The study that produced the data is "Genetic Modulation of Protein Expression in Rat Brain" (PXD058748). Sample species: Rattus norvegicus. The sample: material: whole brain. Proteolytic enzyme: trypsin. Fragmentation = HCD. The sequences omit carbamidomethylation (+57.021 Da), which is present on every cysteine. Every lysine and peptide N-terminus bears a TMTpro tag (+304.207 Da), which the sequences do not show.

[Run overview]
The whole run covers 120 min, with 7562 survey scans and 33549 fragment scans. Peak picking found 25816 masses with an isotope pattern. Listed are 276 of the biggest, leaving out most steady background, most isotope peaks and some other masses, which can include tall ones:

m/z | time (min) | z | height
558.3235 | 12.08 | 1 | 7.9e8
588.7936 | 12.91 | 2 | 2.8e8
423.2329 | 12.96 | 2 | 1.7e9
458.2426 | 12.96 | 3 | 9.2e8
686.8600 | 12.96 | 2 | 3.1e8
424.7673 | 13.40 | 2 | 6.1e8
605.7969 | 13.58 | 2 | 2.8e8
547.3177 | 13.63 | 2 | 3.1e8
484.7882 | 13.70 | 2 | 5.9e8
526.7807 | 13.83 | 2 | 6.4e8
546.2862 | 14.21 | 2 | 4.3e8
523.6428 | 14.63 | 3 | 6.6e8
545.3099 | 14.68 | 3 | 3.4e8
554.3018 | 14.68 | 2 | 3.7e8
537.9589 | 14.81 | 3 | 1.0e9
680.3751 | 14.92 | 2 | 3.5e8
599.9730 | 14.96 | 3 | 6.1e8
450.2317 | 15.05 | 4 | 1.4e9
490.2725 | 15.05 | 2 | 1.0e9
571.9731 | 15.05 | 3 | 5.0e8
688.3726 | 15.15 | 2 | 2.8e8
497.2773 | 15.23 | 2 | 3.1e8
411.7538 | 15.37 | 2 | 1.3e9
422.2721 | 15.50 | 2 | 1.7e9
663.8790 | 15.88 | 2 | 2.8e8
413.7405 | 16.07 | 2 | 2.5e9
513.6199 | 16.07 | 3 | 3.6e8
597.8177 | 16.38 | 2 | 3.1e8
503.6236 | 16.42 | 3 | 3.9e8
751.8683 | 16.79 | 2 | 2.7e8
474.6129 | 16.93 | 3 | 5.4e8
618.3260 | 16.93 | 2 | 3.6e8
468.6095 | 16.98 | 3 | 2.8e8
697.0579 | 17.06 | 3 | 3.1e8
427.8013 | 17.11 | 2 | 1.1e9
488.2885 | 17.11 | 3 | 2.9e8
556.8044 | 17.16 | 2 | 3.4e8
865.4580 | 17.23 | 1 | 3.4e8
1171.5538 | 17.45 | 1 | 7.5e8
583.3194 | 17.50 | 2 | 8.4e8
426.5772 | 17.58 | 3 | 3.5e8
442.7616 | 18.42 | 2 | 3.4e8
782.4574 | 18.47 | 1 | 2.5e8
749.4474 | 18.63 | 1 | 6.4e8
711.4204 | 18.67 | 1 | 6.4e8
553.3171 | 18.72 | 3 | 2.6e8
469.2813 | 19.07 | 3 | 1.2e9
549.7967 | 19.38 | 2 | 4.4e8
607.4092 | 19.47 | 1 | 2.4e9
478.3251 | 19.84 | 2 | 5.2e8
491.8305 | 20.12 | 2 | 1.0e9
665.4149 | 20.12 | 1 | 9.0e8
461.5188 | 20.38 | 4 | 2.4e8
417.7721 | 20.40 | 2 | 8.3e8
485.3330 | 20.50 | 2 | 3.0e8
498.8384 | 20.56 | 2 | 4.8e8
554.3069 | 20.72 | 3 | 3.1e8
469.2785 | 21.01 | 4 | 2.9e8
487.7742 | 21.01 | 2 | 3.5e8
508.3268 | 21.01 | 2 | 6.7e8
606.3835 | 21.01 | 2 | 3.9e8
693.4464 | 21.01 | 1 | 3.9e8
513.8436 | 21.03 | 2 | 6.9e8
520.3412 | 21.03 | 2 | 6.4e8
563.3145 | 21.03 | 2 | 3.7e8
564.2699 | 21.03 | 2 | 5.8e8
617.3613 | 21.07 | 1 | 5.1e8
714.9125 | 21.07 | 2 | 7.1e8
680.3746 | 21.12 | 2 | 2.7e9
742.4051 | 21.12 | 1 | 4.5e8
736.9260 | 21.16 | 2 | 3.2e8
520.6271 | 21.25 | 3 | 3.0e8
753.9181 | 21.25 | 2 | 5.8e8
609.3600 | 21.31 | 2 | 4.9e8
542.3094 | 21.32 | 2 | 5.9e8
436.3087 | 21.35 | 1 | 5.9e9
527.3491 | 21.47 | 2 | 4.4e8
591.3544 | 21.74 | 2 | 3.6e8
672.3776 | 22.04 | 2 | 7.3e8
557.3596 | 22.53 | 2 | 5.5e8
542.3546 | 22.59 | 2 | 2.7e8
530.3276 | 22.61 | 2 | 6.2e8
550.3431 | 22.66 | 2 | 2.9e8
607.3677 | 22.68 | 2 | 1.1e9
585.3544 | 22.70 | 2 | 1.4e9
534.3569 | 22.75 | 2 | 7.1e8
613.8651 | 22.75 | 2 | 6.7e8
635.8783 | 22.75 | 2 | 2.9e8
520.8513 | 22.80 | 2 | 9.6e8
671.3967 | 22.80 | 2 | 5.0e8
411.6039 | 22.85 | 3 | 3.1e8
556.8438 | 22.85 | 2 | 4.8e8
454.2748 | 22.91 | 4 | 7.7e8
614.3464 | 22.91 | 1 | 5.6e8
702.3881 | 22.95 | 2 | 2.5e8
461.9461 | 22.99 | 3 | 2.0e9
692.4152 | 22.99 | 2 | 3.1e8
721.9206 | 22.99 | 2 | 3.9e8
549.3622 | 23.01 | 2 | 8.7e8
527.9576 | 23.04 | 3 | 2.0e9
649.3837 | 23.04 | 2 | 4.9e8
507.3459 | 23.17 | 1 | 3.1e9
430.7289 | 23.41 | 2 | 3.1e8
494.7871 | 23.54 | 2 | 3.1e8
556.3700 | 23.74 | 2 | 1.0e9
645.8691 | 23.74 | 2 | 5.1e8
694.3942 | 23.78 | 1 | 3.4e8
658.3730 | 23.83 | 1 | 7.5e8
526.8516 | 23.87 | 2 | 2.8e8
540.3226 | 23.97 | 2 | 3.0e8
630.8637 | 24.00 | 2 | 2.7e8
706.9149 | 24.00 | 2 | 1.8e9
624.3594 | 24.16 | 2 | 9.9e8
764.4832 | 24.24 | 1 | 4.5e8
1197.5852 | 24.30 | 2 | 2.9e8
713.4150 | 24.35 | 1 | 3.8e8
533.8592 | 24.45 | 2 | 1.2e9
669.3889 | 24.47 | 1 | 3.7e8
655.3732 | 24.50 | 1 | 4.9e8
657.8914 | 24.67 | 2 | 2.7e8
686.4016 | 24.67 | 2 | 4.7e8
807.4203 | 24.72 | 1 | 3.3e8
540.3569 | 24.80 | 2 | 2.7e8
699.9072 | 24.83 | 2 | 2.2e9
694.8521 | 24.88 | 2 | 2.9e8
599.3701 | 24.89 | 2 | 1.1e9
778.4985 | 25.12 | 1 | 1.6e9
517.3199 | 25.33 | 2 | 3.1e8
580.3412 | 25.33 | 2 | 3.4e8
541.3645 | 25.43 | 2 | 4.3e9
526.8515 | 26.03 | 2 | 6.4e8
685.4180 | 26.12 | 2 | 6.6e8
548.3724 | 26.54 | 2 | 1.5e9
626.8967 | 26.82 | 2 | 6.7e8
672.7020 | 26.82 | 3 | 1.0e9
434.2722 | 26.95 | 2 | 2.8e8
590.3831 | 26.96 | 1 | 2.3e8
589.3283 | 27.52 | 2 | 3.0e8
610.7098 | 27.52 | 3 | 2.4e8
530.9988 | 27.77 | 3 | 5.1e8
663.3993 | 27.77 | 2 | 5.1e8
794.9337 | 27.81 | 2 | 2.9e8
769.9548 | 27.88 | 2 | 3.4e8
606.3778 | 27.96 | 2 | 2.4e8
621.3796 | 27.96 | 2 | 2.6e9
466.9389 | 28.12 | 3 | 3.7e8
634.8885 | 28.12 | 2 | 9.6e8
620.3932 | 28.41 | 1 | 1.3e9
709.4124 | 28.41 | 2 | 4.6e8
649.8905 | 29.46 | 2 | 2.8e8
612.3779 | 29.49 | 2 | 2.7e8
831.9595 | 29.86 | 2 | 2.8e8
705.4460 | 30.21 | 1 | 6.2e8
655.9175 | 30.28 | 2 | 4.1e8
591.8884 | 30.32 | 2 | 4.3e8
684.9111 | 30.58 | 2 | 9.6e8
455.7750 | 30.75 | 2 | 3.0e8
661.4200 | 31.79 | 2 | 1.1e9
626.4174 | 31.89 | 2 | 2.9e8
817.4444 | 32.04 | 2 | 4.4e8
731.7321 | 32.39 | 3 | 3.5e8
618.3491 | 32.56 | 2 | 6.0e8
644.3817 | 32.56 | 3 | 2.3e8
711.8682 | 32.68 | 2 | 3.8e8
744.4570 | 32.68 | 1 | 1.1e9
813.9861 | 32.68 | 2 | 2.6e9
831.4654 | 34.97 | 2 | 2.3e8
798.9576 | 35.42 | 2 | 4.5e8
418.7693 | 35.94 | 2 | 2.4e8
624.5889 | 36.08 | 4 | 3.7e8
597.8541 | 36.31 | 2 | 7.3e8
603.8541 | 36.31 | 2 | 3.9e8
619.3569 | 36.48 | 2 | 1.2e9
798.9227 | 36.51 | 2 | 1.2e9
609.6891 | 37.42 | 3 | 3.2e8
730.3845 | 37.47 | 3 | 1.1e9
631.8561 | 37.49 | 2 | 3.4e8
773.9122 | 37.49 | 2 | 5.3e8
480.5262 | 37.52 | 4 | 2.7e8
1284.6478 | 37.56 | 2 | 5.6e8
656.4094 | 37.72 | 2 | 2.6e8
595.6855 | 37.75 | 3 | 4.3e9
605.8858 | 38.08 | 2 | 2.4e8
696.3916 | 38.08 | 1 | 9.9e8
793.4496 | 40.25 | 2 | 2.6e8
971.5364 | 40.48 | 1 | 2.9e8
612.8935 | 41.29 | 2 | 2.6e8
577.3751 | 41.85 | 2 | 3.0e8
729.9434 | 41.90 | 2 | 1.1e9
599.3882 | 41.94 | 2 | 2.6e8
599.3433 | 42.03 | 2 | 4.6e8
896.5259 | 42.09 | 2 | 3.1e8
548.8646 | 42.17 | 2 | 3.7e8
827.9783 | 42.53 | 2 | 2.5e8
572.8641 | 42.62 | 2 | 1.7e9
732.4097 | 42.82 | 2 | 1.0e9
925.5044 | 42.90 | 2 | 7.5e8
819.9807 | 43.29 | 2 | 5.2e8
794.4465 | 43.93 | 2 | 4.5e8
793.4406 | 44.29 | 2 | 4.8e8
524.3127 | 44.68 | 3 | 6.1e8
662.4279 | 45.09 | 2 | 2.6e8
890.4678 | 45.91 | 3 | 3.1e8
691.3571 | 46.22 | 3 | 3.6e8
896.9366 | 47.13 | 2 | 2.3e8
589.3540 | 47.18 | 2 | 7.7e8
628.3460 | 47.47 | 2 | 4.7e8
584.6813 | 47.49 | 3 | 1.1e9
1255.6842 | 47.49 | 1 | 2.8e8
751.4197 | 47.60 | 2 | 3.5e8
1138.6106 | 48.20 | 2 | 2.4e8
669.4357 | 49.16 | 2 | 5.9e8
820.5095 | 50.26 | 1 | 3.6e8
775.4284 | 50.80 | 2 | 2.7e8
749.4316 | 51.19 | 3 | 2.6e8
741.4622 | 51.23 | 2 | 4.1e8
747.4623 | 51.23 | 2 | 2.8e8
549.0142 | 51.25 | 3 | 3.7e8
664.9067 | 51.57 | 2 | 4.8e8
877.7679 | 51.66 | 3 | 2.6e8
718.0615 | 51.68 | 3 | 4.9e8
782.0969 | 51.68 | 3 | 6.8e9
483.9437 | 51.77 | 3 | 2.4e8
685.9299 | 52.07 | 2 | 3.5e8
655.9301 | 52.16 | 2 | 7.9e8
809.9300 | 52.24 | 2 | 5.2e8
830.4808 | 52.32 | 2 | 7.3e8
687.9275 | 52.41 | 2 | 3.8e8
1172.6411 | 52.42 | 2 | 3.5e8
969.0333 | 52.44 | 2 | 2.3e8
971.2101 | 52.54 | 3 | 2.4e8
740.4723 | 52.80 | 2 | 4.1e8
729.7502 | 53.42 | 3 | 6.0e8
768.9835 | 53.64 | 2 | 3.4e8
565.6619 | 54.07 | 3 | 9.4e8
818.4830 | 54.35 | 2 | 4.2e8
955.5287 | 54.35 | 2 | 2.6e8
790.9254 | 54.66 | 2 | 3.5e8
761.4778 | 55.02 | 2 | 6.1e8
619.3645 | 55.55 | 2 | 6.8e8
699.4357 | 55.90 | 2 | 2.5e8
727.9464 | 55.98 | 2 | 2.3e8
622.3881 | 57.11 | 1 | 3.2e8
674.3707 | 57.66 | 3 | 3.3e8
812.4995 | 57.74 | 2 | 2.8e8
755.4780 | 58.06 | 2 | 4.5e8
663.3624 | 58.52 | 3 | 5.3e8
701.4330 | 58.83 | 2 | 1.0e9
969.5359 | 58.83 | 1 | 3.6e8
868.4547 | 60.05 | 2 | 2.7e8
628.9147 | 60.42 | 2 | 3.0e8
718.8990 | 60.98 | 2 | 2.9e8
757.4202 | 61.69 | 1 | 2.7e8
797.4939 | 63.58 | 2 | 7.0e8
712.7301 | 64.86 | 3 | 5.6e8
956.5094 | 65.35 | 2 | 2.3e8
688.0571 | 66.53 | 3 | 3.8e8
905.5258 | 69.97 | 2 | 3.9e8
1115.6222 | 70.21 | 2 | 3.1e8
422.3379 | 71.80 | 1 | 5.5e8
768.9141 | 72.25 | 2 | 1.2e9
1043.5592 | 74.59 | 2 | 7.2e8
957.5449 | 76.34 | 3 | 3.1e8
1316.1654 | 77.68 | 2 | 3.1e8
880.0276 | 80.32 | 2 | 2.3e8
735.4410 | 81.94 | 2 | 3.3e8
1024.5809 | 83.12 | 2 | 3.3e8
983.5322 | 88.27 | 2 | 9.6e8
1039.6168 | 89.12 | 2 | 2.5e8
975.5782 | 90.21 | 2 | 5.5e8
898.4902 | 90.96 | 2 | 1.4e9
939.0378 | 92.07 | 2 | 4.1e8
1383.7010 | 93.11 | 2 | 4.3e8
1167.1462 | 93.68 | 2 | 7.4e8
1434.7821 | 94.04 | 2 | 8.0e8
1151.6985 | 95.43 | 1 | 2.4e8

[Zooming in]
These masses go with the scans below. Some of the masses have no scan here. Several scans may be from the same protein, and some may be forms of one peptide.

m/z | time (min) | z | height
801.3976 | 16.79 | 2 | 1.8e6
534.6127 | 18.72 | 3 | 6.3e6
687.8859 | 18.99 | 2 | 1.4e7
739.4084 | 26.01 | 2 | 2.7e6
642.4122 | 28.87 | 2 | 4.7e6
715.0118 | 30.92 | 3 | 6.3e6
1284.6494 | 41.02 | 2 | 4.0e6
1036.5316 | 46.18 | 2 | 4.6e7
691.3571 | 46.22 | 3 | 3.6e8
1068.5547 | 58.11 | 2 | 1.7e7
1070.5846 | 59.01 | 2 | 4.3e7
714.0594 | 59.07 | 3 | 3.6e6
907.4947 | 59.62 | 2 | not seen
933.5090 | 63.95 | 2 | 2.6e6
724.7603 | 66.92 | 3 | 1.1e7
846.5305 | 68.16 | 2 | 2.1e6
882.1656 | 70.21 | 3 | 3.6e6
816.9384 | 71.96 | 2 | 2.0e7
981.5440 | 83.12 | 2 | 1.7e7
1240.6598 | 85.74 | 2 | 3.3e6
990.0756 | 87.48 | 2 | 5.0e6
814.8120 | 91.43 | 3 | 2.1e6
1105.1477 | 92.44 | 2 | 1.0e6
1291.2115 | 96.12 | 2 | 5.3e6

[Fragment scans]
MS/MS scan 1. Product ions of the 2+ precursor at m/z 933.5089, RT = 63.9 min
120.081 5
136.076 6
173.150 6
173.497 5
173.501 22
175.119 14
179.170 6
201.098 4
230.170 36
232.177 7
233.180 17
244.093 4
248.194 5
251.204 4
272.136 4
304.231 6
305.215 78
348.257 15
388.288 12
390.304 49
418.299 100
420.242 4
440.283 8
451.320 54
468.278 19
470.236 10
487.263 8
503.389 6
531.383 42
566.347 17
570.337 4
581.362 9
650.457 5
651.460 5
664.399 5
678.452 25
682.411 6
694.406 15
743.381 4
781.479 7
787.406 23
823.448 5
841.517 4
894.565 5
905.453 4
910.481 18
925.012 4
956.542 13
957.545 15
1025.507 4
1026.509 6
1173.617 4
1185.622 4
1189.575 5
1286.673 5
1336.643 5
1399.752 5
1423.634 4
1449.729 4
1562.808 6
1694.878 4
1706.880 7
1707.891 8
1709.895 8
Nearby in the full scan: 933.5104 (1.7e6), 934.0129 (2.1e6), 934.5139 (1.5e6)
Putative peptide: ILFYDSEQDK, probability 99%
Fragment annotation: 120.081 -> imm. F, 136.076 -> imm. Y, 244.093 -> int. QD, 305.215 -> cleaved tag, 390.304 -> a1, 418.299 -> b1, 451.320 -> y1, 503.389 -> a2, 531.383 -> b2, 566.347 -> y2, 650.457 -> a3, 678.452 -> b3, 694.406 -> y3, 823.448 -> y4, 841.517 -> b4, 910.481 -> y5, 956.542 -> b5, 957.545 -> b5 isotope, 1025.507 -> y6

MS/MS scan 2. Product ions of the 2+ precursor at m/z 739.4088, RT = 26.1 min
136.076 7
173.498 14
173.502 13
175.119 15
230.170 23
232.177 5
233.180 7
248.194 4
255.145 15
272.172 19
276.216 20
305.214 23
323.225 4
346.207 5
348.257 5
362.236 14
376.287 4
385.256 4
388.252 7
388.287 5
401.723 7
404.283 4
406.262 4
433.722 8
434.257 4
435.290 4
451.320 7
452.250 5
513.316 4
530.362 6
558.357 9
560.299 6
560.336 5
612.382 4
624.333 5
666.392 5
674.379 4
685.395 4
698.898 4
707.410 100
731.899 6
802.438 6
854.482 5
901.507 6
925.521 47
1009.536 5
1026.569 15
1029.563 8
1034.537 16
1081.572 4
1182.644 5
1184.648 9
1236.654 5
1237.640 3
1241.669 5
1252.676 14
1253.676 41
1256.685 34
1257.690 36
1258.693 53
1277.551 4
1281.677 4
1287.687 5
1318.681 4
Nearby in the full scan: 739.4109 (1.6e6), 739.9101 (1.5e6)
Putative peptide: M[+15.9949]TANQVQIPR, probability 99%
Fragment annotation: 175.119 -> y1, 255.145 -> y2-NH3, 272.172 -> y2, 305.214 -> cleaved tag, 385.256 -> y3, 452.250 -> b1, 513.316 -> y4, 560.336 -> b3-CH4SO, 612.382 -> y5, 624.333 -> b3, 674.379 -> b4-CH4SO, 707.410 -> prec-CH4SO++, 802.438 -> b5-CH4SO, 854.482 -> y7, 901.507 -> b6-CH4SO, 925.521 -> y8, 1009.536 -> y9-NH3, 1026.569 -> y9, 1029.563 -> b7-CH4SO

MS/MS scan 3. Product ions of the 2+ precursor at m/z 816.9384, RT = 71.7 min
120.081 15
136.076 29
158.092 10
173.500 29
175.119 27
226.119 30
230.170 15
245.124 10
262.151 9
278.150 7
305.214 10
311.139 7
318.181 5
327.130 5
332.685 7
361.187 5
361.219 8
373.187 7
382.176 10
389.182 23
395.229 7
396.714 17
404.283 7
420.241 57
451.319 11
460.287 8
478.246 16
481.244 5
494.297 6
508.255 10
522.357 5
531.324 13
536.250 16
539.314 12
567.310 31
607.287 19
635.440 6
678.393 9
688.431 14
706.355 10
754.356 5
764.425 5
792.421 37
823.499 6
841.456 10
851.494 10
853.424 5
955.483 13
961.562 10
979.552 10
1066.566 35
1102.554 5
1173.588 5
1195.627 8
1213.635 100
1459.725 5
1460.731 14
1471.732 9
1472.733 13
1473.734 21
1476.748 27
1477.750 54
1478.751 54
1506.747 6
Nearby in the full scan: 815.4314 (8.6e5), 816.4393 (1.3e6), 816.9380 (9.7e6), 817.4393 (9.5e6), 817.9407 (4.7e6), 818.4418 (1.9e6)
Putative peptide: DFPQYFAVVSR, probability 99%
Fragment annotation: 120.081 -> imm. F, 136.076 -> imm. Y, 158.092 -> y1-NH3, 175.119 -> y1, 226.119 -> int. PQ, 245.124 -> y2-NH3, 262.151 -> y2, 305.214 -> cleaved tag, 311.139 -> int. YF, 318.181 -> int. FAV, 361.219 -> y3, 373.187 -> int. FPQ, 382.176 -> int. YFA, 389.182 -> int. PQY, 420.241 -> b1, 460.287 -> y4, 481.244 -> int. YFAV, 531.324 -> y5, 536.250 -> int. FPQY, 539.314 -> a2, 567.310 -> b2, 607.287 -> int. PQYFA, 678.393 -> y6, 706.355 -> int. PQYFAV, 764.425 -> a4, 792.421 -> b4, 841.456 -> y7, 955.483 -> b5, 1066.566 -> y9, 1102.554 -> b6, 1173.588 -> b7, 1195.627 -> y10-H2O, 1213.635 -> y10

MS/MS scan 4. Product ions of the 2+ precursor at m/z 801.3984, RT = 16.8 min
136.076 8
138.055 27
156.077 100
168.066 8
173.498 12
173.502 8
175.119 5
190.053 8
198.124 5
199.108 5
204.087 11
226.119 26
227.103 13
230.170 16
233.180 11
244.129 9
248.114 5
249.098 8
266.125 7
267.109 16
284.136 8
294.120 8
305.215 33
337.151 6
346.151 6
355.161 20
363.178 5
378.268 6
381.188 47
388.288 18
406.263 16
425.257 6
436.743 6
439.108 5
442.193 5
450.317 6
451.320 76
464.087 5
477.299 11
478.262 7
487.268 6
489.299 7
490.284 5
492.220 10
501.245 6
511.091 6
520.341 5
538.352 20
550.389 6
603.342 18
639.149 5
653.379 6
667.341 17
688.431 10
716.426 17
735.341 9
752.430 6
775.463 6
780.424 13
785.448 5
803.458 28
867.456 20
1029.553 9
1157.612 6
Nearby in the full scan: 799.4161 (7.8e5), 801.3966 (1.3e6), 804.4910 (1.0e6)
Putative peptide: TM[+15.9949]NISPEQPQH, probability 99%
Fragment annotation: 156.077 -> y1, 266.125 -> y2-H2O, 267.109 -> y2-NH3, 284.136 -> y2, 305.215 -> cleaved tag, 337.151 -> int. PEQ-H2O, 355.161 -> int. PEQ, 363.178 -> y3-H2O, 378.268 -> a1, 381.188 -> y3, 406.263 -> b1, 442.193 -> int. SPEQ, 489.299 -> b2-CH4SO, 492.220 -> y4-NH3, 603.342 -> b3-CH4SO, 667.341 -> b3, 716.426 -> b4-CH4SO, 735.341 -> y6, 752.430 -> a4, 780.424 -> b4, 803.458 -> b5-CH4SO, 867.456 -> b5, 1029.553 -> b7-CH4SO, 1157.612 -> b8-CH4SO

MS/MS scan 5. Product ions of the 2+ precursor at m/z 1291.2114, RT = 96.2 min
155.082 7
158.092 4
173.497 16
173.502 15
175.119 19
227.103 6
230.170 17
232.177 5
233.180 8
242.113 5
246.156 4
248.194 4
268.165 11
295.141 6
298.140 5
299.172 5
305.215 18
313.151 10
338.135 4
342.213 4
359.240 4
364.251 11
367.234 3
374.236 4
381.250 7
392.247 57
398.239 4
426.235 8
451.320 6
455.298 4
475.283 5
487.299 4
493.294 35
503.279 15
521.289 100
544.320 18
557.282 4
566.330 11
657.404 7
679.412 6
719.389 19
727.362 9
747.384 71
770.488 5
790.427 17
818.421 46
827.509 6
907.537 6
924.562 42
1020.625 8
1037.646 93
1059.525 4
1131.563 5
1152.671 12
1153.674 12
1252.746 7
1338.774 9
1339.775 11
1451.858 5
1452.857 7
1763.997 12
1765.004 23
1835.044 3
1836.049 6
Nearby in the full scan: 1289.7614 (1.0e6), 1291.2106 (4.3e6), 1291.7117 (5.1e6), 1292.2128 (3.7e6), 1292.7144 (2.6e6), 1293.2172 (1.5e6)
Putative peptide: SEPEAPGSALSVDLPGLLGQLAR, probability 99%
Fragment annotation: 155.082 -> int. PG, 158.092 -> y1-NH3, 175.119 -> y1, 227.103 -> int. EP, 242.113 -> int. PGS, 246.156 -> y2, 268.165 -> int. LPG, 298.140 -> int. PEA, 299.172 -> int. LGQ, 305.215 -> cleaved tag, 313.151 -> int. APGS, 342.213 -> y3-NH3, 359.240 -> y3, 364.251 -> a1, 381.250 -> int. LPGL, 392.247 -> b1, 426.235 -> int. PGSAL, 487.299 -> y4, 493.294 -> a2, 503.279 -> b2-H2O, 521.289 -> b2, 544.320 -> y5, 566.330 -> int. PGLLGQ, 657.404 -> y6, 719.389 -> a4, 747.384 -> b4, 770.488 -> y7, 790.427 -> a5, 818.421 -> b5, 827.509 -> y8, 907.537 -> y9-NH3, 924.562 -> y9, 1020.625 -> y10-NH3, 1037.646 -> y10, 1059.525 -> b8, 1152.671 -> y11, 1153.674 -> y11 isotope, 1338.774 -> y13, 1339.775 -> y13 isotope, 1451.858 -> y14, 1452.857 -> y14 isotope, 1763.997 -> y18, 1765.004 -> y18 isotope, 1835.044 -> y19, 1836.049 -> y19 isotope

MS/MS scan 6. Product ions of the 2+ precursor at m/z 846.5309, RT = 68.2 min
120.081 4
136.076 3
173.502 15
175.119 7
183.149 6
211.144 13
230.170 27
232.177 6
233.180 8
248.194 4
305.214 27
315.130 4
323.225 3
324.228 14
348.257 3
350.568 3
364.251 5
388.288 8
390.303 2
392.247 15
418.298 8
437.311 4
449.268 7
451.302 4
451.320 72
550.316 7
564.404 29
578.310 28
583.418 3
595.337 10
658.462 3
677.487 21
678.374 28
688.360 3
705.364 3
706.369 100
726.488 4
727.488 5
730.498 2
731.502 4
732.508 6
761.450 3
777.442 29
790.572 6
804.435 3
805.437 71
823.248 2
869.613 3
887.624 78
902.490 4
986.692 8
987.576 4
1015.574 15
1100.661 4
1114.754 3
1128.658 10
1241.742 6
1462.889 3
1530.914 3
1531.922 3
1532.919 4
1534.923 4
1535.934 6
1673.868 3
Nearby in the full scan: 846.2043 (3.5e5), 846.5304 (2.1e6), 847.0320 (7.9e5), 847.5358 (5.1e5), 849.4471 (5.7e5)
Putative peptide: SGEQVPLLLK, probability 99%
Fragment annotation: 183.149 -> int. PL-CO, 211.144 -> int. PL, 305.214 -> cleaved tag, 315.130 -> int. GEQ, 324.228 -> int. PLL, 364.251 -> a1, 392.247 -> b1, 437.311 -> int. PLLL, 449.268 -> b2, 451.320 -> y1, 550.316 -> a3, 564.404 -> y2, 578.310 -> b3, 677.487 -> y3, 678.374 -> a4, 688.360 -> b4-H2O, 706.369 -> b4, 777.442 -> a5, 790.572 -> y4, 805.437 -> b5, 887.624 -> y5, 902.490 -> b6, 986.692 -> y6, 987.576 -> a7, 1015.574 -> b7, 1100.661 -> a8, 1114.754 -> y7, 1128.658 -> b8, 1241.742 -> b9

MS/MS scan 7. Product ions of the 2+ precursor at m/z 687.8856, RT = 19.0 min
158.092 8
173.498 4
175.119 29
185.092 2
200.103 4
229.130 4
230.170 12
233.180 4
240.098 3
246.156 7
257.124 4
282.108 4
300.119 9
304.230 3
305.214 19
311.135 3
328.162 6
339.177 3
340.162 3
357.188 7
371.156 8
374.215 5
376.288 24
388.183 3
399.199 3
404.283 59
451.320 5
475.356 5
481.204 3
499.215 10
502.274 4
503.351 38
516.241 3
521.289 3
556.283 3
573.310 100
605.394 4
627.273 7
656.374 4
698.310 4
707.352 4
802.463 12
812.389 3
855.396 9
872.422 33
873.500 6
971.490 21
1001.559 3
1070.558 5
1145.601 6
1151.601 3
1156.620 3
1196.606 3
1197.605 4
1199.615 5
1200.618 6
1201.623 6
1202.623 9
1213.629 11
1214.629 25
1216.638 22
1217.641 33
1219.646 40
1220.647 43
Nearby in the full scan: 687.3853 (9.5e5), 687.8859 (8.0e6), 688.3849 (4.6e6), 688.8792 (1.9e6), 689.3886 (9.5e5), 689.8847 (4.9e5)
Putative peptide: VVPSDAQQAR, probability 99%
Fragment annotation: 158.092 -> y1-NH3, 175.119 -> y1, 185.092 -> int. PS, 200.103 -> int. AQ, 229.130 -> y2-NH3, 246.156 -> y2, 257.124 -> int. QQ, 282.108 -> int. PSD-H2O, 300.119 -> int. PSD, 305.214 -> cleaved tag, 328.162 -> int. AQQ, 357.188 -> y3-NH3, 371.156 -> int. PSDA, 374.215 -> y3, 376.288 -> a1, 399.199 -> int. AQQA, 404.283 -> b1, 475.356 -> a2, 499.215 -> int. PSDAQ, 502.274 -> y4, 503.351 -> b2, 556.283 -> y5-NH3, 573.310 -> y5, 627.273 -> int. PSDAQQ, 802.463 -> b5, 855.396 -> y8-NH3, 872.422 -> y8, 873.500 -> b6, 971.490 -> y9, 1001.559 -> b7

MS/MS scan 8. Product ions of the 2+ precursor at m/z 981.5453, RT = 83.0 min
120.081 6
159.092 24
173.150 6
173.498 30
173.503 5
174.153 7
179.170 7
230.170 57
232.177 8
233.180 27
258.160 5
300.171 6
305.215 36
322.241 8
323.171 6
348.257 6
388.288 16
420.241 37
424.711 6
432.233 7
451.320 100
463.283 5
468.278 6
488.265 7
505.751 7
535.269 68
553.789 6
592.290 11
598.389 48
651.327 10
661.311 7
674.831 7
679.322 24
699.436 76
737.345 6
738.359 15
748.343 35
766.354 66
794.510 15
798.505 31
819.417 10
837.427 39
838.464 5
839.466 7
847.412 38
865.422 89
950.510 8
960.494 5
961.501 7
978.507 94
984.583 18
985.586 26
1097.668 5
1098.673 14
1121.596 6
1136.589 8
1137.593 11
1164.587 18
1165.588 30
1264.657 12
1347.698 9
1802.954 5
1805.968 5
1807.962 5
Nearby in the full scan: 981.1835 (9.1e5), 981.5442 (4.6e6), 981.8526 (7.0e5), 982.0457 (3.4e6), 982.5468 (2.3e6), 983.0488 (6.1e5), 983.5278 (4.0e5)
Putative peptide: DDGSSVIWVTFK, probability 99%
Fragment annotation: 120.081 -> imm. F, 159.092 -> imm. W, 300.171 -> int. IW, 305.215 -> cleaved tag, 420.241 -> b1, 451.320 -> y1, 535.269 -> b2, 592.290 -> b3, 598.389 -> y2, 651.327 -> a4, 661.311 -> b4-H2O, 679.322 -> b4, 699.436 -> y3, 738.359 -> a5, 748.343 -> b5-H2O, 766.354 -> b5, 798.505 -> y4, 837.427 -> a6, 847.412 -> b6-H2O, 865.422 -> b6, 950.510 -> a7, 960.494 -> b7-H2O, 978.507 -> b7, 984.583 -> y5, 1097.668 -> y6, 1136.589 -> a8, 1137.593 -> a8 isotope, 1164.587 -> b8

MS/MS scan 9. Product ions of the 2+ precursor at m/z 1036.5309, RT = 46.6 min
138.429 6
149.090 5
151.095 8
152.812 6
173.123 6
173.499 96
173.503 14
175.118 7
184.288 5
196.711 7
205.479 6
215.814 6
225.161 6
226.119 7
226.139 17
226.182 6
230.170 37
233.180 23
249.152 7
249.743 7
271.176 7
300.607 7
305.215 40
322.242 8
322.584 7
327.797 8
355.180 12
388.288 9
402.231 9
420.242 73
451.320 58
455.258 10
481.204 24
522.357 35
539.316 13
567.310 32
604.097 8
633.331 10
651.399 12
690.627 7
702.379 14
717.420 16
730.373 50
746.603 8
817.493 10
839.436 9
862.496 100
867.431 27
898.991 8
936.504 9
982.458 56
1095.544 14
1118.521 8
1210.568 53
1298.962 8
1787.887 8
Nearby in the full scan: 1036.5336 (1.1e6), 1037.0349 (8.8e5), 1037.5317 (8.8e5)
Putative peptide: DFYHDLDPNEAK, probability 99%
Fragment annotation: 305.215 -> cleaved tag, 420.242 -> b1, 451.320 -> y1, 481.204 -> int. HDLD, 522.357 -> y2, 539.316 -> a2, 567.310 -> b2, 651.399 -> y3, 702.379 -> a3, 730.373 -> b3, 839.436 -> a4, 862.496 -> y5, 867.431 -> b4, 982.458 -> b5, 1095.544 -> b6, 1210.568 -> b7

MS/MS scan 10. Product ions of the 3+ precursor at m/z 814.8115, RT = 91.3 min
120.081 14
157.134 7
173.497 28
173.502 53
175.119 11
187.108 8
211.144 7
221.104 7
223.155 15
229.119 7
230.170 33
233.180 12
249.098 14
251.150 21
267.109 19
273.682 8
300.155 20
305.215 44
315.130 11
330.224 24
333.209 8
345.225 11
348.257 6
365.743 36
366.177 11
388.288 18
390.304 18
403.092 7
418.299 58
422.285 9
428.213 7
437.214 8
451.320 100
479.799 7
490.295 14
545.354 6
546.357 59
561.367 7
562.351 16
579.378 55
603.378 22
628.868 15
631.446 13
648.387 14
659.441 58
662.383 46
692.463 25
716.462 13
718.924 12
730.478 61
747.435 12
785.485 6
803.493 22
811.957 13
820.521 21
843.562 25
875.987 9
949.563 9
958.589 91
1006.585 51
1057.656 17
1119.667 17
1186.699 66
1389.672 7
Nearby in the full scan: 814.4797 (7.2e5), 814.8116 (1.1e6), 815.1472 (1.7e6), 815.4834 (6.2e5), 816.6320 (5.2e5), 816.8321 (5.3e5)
Putative peptide: LQLALDVEHLGEQIQK, probability 99%
Fragment annotation: 223.155 -> int. HL-CO, 229.119 -> int. LD, 249.098 -> int. EH-H2O, 251.150 -> int. HL, 267.109 -> int. EH, 300.155 -> int. ALD, 305.215 -> cleaved tag, 315.130 -> int. GEQ, 366.177 -> int. VEH, 390.304 -> a1, 418.299 -> b1, 428.213 -> int. LGEQ, 437.214 -> int. EHLG, 451.320 -> y1, 546.357 -> b2, 561.367 -> y2-H2O, 562.351 -> y2-NH3, 579.378 -> y2, 628.868 -> y8++, 631.446 -> a3, 659.441 -> b3, 662.383 -> b9++, 692.463 -> y3, 718.924 -> b10++, 730.478 -> b4, 747.435 -> b11++, 803.493 -> y4-NH3, 811.957 -> b12++, 820.521 -> y4, 843.562 -> b5, 875.987 -> b13++, 949.563 -> y5, 958.589 -> b6, 1006.585 -> y6, 1057.656 -> b7, 1119.667 -> y7, 1186.699 -> b8

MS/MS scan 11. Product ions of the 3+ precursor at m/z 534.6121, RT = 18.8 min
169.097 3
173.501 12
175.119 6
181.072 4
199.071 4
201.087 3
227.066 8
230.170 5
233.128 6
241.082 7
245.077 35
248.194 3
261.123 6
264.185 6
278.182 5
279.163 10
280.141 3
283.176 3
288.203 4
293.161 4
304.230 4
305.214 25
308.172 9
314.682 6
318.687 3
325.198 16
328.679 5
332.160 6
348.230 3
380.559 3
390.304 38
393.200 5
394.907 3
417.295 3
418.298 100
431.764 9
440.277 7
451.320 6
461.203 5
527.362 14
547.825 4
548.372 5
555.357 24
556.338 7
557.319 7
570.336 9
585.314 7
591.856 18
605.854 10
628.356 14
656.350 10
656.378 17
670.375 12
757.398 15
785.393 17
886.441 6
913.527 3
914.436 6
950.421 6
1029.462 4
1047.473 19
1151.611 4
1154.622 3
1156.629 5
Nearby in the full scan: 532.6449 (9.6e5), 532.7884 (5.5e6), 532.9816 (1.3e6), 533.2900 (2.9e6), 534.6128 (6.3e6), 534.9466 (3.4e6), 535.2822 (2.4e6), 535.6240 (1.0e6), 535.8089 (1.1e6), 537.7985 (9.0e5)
Putative peptide: LHPARPYAEED, probability 99%
Fragment annotation: 169.097 -> int. PA, 201.087 -> int. AE, 233.128 -> int. PY-CO, 245.077 -> y2-H2O, 261.123 -> int. PY, 278.182 -> b2++, 305.214 -> cleaved tag, 325.198 -> int. PAR, 332.160 -> int. PYA, 390.304 -> a1, 418.298 -> b1, 431.764 -> b5-NH3++, 440.277 -> b5++, 461.203 -> int. PYAE, 527.362 -> a2, 555.357 -> b2, 570.336 -> b7++, 585.314 -> int. PARPY, 605.854 -> b8++, 656.350 -> int. PARPYA, 670.375 -> b9++, 950.421 -> y8, 1029.462 -> y9-H2O, 1047.473 -> y9

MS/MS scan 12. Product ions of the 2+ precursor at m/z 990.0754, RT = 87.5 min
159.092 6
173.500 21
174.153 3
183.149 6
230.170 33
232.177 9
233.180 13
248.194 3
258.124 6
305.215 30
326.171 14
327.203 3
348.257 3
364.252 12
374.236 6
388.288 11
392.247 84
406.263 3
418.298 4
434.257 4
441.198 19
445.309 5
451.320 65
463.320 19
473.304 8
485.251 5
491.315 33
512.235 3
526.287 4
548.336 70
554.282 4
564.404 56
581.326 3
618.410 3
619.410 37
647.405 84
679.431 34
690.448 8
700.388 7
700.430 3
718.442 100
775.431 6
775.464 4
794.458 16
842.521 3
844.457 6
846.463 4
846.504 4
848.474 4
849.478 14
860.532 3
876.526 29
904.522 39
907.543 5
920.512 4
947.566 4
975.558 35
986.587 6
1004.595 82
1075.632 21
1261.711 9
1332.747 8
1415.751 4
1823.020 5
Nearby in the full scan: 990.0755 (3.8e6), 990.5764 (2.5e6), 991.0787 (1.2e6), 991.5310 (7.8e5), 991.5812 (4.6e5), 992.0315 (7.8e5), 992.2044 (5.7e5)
Putative peptide: LEPM[+15.9949]IAPDLDLK, probability 90%; else LEPM[+15.9949]IAPLDDLK, probability 5%
Fragment annotation (first sequence): 305.215 -> cleaved tag, 326.171 -> int. PDL, 418.298 -> b1, 441.198 -> int. PDLD, 451.320 -> y1, 554.282 -> int. PDLDL, 564.404 -> y2, 679.431 -> y3, 904.522 -> b5, 907.543 -> y5, 975.558 -> b6, 986.587 -> y6-H2O, 1004.595 -> y6, 1075.632 -> y7, 1415.751 -> b10

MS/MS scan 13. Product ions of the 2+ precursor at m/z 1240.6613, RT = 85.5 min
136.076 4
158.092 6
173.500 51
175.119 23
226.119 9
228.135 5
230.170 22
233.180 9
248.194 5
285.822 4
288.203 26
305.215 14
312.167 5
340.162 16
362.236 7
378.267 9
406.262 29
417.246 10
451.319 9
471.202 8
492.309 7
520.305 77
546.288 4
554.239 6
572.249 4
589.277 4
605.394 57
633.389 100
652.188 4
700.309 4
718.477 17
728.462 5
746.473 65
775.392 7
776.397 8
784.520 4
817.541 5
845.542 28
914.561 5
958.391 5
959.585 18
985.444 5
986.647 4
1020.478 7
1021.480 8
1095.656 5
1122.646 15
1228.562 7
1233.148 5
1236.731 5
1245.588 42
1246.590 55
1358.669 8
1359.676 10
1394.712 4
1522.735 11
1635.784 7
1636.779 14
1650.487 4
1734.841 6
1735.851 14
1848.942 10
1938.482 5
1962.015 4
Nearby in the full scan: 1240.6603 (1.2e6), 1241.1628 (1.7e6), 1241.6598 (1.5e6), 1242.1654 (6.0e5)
Putative peptide: TNLIVNYLPQNMTQEELR, probability 99%
Fragment annotation: 136.076 -> imm. Y, 158.092 -> y1-NH3, 175.119 -> y1, 226.119 -> int. PQ, 228.135 -> int. NL, 288.203 -> y2, 305.215 -> cleaved tag, 340.162 -> int. PQN, 378.267 -> a1, 406.262 -> b1, 417.246 -> y3, 471.202 -> int. PQNM, 492.309 -> a2, 520.305 -> b2, 546.288 -> y4, 572.249 -> int. PQNMT, 605.394 -> a3, 633.389 -> b3, 700.309 -> int. PQNMTQ, 718.477 -> a4, 728.462 -> b4-H2O, 746.473 -> b4, 775.392 -> y6, 817.541 -> a5, 845.542 -> b5, 959.585 -> b6, 1020.478 -> y8, 1021.480 -> y8 isotope, 1122.646 -> b7, 1228.562 -> y10-NH3, 1245.588 -> y10, 1246.590 -> y10 isotope, 1358.669 -> y11, 1359.676 -> y11 isotope, 1635.784 -> y13, 1734.841 -> y14

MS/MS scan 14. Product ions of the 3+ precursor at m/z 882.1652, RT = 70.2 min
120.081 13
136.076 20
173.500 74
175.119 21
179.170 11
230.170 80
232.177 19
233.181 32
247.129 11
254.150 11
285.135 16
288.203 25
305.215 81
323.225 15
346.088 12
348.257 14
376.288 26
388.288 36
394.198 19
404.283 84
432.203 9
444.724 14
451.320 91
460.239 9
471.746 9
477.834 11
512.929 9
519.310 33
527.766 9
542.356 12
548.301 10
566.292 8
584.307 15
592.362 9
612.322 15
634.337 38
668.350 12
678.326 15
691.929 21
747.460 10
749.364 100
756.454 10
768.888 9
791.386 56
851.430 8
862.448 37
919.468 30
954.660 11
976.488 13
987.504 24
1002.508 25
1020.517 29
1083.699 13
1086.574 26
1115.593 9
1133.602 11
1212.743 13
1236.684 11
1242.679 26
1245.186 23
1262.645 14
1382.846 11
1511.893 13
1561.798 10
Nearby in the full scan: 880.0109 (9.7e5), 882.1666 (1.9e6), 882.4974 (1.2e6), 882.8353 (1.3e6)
Putative peptide: VDDDLGTIEGLEEAKK, probability 99%
Fragment annotation: 305.215 -> cleaved tag, 346.088 -> int. DDD, 376.288 -> a1, 404.283 -> b1, 451.320 -> y1, 477.834 -> y3++, 519.310 -> b2, 542.356 -> y4++, 634.337 -> b3, 691.929 -> y7++, 749.364 -> b4, 756.454 -> y8++, 862.448 -> b5, 919.468 -> b6, 954.660 -> y3, 1002.508 -> b7-H2O, 1020.517 -> b7, 1083.699 -> y4, 1115.593 -> b8-H2O, 1133.602 -> b8, 1212.743 -> y5, 1262.645 -> b9, 1382.846 -> y7, 1511.893 -> y8, 1561.798 -> b12

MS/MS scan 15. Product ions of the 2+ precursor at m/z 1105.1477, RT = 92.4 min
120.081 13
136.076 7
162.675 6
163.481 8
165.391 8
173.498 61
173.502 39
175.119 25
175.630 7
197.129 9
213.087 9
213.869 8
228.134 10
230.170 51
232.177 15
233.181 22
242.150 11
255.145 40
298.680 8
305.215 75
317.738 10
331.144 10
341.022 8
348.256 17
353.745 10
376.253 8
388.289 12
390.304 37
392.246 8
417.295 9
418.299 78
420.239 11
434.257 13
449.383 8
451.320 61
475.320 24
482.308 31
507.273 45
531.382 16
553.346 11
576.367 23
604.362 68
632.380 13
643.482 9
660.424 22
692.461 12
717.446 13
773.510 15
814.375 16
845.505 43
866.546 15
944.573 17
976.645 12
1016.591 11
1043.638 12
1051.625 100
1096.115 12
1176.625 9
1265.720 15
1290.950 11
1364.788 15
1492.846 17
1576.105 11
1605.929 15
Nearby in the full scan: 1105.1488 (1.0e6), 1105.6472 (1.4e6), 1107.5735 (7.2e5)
Putative peptide: LGEIQVVDANSLLAPLPR, probability 99%
Fragment annotation: 175.119 -> y1, 228.134 -> int. QV, 242.150 -> int. IQ, 255.145 -> y2-NH3, 305.215 -> cleaved tag, 390.304 -> a1, 418.299 -> b1, 475.320 -> b2, 482.308 -> y4, 553.346 -> y5, 576.367 -> a3, 604.362 -> b3, 717.446 -> b4, 845.505 -> b5, 866.546 -> y8, 944.573 -> b6, 1043.638 -> b7, 1051.625 -> y10, 1265.720 -> y12, 1364.788 -> y13, 1492.846 -> y14, 1605.929 -> y15

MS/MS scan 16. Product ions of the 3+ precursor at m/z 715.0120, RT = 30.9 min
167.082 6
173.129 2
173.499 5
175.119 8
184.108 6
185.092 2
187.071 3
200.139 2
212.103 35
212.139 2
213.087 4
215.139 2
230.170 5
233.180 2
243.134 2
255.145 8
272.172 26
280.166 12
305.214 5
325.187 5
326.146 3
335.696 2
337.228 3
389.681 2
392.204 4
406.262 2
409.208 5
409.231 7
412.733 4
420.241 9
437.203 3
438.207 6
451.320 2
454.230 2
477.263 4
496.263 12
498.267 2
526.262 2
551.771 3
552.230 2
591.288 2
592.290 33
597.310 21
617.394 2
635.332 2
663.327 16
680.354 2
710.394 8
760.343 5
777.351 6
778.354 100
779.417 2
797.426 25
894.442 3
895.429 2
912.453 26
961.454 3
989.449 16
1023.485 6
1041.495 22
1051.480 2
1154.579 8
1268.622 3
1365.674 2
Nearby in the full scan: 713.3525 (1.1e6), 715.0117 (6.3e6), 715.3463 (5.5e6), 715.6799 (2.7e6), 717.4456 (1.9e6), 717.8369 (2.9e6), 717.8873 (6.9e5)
Putative peptide: DGDADPNLEDSLTSHPR, probability 99%
Fragment annotation: 175.119 -> y1, 184.108 -> int. PN-CO, 185.092 -> int. DP-CO, 187.071 -> int. DA, 212.103 -> int. PN, 213.087 -> int. DP, 215.139 -> int. LT, 243.134 -> int. LE, 255.145 -> y2-NH3, 272.172 -> y2, 305.214 -> cleaved tag, 325.187 -> int. PNL, 326.146 -> int. TSH, 392.204 -> y3-NH3, 409.231 -> y3, 420.241 -> b1, 454.230 -> int. PNLE, 477.263 -> b2, 496.263 -> y4, 592.290 -> b3, 597.310 -> y5, 635.332 -> a4, 663.327 -> b4, 710.394 -> y6, 760.343 -> b5-H2O, 778.354 -> b5, 779.417 -> y7-H2O, 797.426 -> y7, 894.442 -> y8-H2O, 895.429 -> y8-NH3, 912.453 -> y8, 961.454 -> a7, 989.449 -> b7, 1023.485 -> y9-H2O, 1041.495 -> y9, 1154.579 -> y10, 1268.622 -> y11, 1365.674 -> y12

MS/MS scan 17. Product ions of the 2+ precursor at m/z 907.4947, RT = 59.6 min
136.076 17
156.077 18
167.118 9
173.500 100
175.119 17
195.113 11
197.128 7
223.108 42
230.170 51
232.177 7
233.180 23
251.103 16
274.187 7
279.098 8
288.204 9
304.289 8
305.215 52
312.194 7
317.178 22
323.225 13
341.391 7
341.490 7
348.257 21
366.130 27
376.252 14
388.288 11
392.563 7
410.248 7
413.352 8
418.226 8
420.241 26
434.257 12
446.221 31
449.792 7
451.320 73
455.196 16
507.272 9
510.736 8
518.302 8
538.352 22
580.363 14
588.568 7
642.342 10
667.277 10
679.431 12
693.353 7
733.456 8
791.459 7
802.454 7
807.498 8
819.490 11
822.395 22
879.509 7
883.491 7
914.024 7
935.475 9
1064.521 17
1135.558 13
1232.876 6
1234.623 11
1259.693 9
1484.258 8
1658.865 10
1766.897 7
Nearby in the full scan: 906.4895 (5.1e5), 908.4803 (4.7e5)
Putative peptide: DSWELEAVEK, probability 99%
Fragment annotation: 305.215 -> cleaved tag, 420.241 -> b1, 451.320 -> y1, 507.272 -> b2, 580.363 -> y2, 679.431 -> y3, 693.353 -> b3, 822.395 -> b4, 879.509 -> y5, 935.475 -> b5, 1064.521 -> b6, 1135.558 -> b7, 1234.623 -> b8

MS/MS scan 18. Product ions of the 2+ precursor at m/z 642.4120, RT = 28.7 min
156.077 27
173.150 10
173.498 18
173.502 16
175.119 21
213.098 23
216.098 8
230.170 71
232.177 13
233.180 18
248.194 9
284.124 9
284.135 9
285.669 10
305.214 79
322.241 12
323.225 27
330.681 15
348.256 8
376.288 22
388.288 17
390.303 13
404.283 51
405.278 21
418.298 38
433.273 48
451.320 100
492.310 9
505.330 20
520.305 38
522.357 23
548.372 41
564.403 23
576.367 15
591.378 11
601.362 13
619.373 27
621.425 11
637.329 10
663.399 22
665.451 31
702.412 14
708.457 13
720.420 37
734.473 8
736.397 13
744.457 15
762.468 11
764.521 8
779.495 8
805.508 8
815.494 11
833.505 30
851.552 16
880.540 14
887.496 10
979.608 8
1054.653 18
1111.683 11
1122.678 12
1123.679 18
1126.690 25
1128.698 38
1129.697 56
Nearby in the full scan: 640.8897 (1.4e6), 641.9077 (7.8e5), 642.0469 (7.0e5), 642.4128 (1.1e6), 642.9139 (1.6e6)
Putative peptide: VTASVAK, probability 99%
Fragment annotation: 305.214 -> cleaved tag, 376.288 -> a1, 404.283 -> b1, 451.320 -> y1, 505.330 -> b2, 522.357 -> y2, 548.372 -> a3, 576.367 -> b3, 621.425 -> y3, 663.399 -> b4, 708.457 -> y4, 734.473 -> a5, 744.457 -> b5-H2O, 762.468 -> b5, 779.495 -> y5, 805.508 -> a6, 815.494 -> b6-H2O, 833.505 -> b6, 880.540 -> y6

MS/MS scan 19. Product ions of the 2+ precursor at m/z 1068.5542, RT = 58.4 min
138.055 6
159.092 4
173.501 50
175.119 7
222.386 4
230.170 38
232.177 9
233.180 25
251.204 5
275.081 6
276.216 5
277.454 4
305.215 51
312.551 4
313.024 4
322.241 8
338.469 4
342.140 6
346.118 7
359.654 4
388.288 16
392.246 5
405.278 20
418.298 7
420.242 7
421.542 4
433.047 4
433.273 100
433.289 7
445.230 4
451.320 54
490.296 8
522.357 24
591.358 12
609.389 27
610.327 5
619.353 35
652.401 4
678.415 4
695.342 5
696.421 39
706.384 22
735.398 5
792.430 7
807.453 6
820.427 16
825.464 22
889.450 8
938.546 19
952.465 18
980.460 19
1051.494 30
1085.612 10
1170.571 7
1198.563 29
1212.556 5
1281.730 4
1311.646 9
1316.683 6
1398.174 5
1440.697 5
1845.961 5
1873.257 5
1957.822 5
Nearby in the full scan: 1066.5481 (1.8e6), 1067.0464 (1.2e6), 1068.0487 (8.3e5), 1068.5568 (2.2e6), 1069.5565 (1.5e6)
Putative peptide: QWSNCAFLESSAK, probability 99%
Fragment annotation: 159.092 -> imm. W, 275.081 -> int. NC, 305.215 -> cleaved tag, 346.118 -> int. NCA, 405.278 -> a1, 433.273 -> b1, 451.320 -> y1, 522.357 -> y2, 591.358 -> a2, 609.389 -> y3, 619.353 -> b2, 678.415 -> y4-H2O, 696.421 -> y4, 706.384 -> b3, 792.430 -> a4, 807.453 -> y5-H2O, 820.427 -> b4, 825.464 -> y5, 938.546 -> y6, 952.465 -> a5, 980.460 -> b5, 1051.494 -> b6, 1085.612 -> y7, 1170.571 -> a7, 1198.563 -> b7, 1311.646 -> b8, 1316.683 -> y9, 1440.697 -> b9

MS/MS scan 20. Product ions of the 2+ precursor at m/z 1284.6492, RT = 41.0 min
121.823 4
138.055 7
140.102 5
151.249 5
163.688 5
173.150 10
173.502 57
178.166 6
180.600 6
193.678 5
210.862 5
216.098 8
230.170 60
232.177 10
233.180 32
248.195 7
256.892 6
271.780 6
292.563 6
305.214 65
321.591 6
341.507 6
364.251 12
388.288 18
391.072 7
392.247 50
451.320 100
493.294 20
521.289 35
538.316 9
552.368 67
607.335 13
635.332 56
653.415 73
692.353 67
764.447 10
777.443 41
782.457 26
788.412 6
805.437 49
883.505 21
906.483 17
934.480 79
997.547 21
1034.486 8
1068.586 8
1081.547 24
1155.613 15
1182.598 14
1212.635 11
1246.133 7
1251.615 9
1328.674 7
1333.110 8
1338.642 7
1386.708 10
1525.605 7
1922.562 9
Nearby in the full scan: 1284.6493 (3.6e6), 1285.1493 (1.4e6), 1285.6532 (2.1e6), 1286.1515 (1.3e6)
Putative peptide: SENGLEFTSSGSANTETTK, probability 99%
Fragment annotation: 216.098 -> int. NT, 305.214 -> cleaved tag, 364.251 -> a1, 392.247 -> b1, 451.320 -> y1, 493.294 -> a2, 521.289 -> b2, 552.368 -> y2, 607.335 -> a3, 635.332 -> b3, 653.415 -> y3, 692.353 -> b4, 764.447 -> y4-H2O, 777.443 -> a5, 782.457 -> y4, 788.412 -> b5-NH3, 805.437 -> b5, 883.505 -> y5, 906.483 -> a6, 934.480 -> b6, 997.547 -> y6, 1068.586 -> y7, 1081.547 -> b7, 1155.613 -> y8, 1182.598 -> b8, 1212.635 -> y9, 1251.615 -> b9-H2O, 1338.642 -> b10-H2O, 1386.708 -> y11

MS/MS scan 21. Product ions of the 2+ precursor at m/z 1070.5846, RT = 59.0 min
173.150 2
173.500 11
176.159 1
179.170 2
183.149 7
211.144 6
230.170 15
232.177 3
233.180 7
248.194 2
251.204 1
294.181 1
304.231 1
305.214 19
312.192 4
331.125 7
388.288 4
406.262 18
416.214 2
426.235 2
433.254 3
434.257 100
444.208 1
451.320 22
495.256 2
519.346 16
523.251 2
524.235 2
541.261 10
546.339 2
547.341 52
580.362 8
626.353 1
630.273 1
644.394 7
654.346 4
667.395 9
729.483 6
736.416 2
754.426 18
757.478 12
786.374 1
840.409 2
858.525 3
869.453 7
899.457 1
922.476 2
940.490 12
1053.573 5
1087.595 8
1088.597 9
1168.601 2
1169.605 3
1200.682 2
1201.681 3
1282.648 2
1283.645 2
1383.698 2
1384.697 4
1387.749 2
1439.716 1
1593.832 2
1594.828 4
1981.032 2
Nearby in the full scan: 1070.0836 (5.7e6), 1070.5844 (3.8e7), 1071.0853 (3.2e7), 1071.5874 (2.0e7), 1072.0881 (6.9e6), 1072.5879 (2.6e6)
Putative peptide: ELPITNDIADSSEK, probability 99%
Fragment annotation: 183.149 -> int. LP-CO, 211.144 -> int. LP, 294.181 -> int. PIT-H2O, 305.214 -> cleaved tag, 312.192 -> int. PIT, 331.125 -> int. TND, 406.262 -> a1, 426.235 -> int. PITN, 434.257 -> b1, 444.208 -> int. ITND, 451.320 -> y1, 519.346 -> a2, 541.261 -> int. PITND, 547.341 -> b2, 580.362 -> y2, 644.394 -> b3, 654.346 -> int. PITNDI, 667.395 -> y3, 729.483 -> a4, 736.416 -> y4-H2O, 754.426 -> y4, 757.478 -> b4, 858.525 -> b5, 869.453 -> y5, 922.476 -> y6-H2O, 940.490 -> y6, 1053.573 -> y7, 1087.595 -> b7, 1088.597 -> b7 isotope, 1168.601 -> y8, 1200.682 -> b8, 1282.648 -> y9, 1283.645 -> y9 isotope, 1383.698 -> y10, 1593.832 -> y12, 1594.828 -> y12 isotope

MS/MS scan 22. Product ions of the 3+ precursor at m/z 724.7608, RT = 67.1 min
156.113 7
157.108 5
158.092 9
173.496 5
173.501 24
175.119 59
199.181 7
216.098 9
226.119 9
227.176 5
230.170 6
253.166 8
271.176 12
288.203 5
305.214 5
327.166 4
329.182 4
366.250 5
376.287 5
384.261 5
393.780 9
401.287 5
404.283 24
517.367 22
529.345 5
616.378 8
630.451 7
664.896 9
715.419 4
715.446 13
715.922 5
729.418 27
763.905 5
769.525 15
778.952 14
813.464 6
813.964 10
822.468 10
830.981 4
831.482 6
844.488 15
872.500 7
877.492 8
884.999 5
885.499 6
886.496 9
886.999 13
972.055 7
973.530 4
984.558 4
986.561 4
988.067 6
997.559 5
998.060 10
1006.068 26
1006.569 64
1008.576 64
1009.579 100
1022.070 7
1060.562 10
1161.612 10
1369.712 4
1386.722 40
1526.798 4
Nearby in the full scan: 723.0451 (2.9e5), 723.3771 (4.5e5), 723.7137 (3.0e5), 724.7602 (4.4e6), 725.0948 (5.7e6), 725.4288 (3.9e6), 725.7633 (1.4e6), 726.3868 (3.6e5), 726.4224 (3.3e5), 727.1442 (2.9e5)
Putative peptide: VLLRPQTSEEVSQILR, probability 99%
Fragment annotation: 157.108 -> y1-H2O, 158.092 -> y1-NH3, 175.119 -> y1, 199.181 -> int. LL-CO, 216.098 -> int. SQ, 226.119 -> int. PQ, 227.176 -> int. LL, 271.176 -> y2-NH3, 288.203 -> y2, 305.214 -> cleaved tag, 327.166 -> int. PQT, 329.182 -> int. SQI, 376.287 -> a1, 384.261 -> y3-NH3, 393.780 -> b4++, 401.287 -> y3, 404.283 -> b1, 517.367 -> b2, 529.345 -> y4, 616.378 -> y5, 630.451 -> b3, 664.896 -> b9++, 715.446 -> y6, 729.418 -> b10++, 769.525 -> b4-NH3, 778.952 -> b11++, 813.464 -> b12-H2O++, 813.964 -> b12-H2O++ isotope, 822.468 -> b12++, 844.488 -> y7, 877.492 -> b13-H2O++, 884.999 -> y15++, 885.499 -> y15++ isotope, 886.496 -> b13++, 886.999 -> b13++ isotope, 973.530 -> y8, 1060.562 -> y9, 1161.612 -> y10, 1386.722 -> y12

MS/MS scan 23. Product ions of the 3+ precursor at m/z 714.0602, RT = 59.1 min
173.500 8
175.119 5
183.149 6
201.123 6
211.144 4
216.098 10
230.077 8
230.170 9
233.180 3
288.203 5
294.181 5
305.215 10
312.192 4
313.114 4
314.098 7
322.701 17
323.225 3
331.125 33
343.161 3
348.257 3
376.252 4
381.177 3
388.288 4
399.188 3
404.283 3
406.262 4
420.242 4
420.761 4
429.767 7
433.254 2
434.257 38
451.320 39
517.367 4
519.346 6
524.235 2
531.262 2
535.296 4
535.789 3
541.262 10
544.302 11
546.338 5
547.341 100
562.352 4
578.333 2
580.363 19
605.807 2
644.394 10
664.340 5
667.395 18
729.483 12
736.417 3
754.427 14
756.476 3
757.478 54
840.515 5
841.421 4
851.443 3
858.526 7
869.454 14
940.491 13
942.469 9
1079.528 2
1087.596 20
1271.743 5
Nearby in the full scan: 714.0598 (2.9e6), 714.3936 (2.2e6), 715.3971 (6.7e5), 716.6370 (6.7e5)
Same neutral mass as scan 21, at another charge and at about the same time. Recurring here: scan 21's b5, b7, y1, y2, y3, y4, y5 and y6.
Putative peptide: ELPITNDIADSSEK, probability 99%
Fragment annotation: 183.149 -> int. LP-CO, 211.144 -> int. LP, 216.098 -> int. TN, 230.077 -> int. ND, 294.181 -> int. PIT-H2O, 305.215 -> cleaved tag, 312.192 -> int. PIT, 313.114 -> int. TND-H2O, 331.125 -> int. TND, 343.161 -> int. NDI, 406.262 -> a1, 434.257 -> b1, 451.320 -> y1, 519.346 -> a2, 541.262 -> int. PITND, 547.341 -> b2, 562.352 -> y2-H2O, 580.363 -> y2, 644.394 -> b3, 667.395 -> y3, 729.483 -> a4, 736.417 -> y4-H2O, 754.427 -> y4, 757.478 -> b4, 840.515 -> b5-H2O, 851.443 -> y5-H2O, 858.526 -> b5, 869.454 -> y5, 940.491 -> y6, 1087.596 -> b7

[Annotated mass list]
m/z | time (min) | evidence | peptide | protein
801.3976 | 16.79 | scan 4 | TM[+15.9949]NISPEQPQH | Sec23ip
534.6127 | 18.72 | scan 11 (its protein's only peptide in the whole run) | LHPARPYAEED | Luzp1 (rests on one peptide)
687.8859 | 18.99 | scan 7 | VVPSDAQQAR | Grm5
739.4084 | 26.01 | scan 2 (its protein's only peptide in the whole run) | M[+15.9949]TANQVQIPR | Lamp5 (rests on one peptide)
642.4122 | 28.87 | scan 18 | VTASVAK | Mavs
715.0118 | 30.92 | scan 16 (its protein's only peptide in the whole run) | DGDADPNLEDSLTSHPR | Inpp4b (rests on one peptide)
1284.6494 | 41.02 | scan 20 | SENGLEFTSSGSANTETTK | Vdac1
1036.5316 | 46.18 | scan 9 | DFYHDLDPNEAK | Hspa12a
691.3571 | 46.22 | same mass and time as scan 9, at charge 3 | DFYHDLDPNEAK | Hspa12a
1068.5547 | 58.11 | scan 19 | QWSNCAFLESSAK | Rap1b
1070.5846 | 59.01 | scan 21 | ELPITNDIADSSEK | Ank2
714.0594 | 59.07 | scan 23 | ELPITNDIADSSEK | Ank2
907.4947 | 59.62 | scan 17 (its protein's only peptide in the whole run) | DSWELEAVEK | Fkbpl (rests on one peptide)
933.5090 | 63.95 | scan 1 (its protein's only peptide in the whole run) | ILFYDSEQDK | Rock2 (rests on one peptide)
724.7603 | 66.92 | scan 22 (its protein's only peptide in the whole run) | VLLRPQTSEEVSQILR | D2hgdh (rests on one peptide)
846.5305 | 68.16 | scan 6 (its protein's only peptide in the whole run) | SGEQVPLLLK | Vps16 (rests on one peptide)
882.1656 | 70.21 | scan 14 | VDDDLGTIEGLEEAKK | Myh10
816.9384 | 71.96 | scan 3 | DFPQYFAVVSR | Ank2
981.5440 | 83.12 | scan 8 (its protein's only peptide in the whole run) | DDGSSVIWVTFK | Cotl1 (rests on one peptide)
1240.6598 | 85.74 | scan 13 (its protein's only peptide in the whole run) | TNLIVNYLPQNMTQEELR | Elavl1 (rests on one peptide)
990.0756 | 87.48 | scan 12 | LEPM[+15.9949]IAPDLDLK | Sec23ip
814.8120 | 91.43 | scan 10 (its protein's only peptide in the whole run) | LQLALDVEHLGEQIQK | Cog2 (rests on one peptide)
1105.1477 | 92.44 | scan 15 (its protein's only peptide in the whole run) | LGEIQVVDANSLLAPLPR | Engase (rests on one peptide)
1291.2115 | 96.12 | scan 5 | SEPEAPGSALSVDLPGLLGQLAR | Esyt2

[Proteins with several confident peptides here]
- Scans 3, 21 and 23: 2 peptides of Ankyrin 2 (Ank2, A0A0G2KAS9). These scans cover residues 1161-1171 and 2295-2308 of its 4013 residues.
- Scans 4 and 12: 2 peptides of SEC23-interacting protein (Sec23ip, A6IA18). These scans cover residues 830-841 and 995-1005 of its 1005 residues.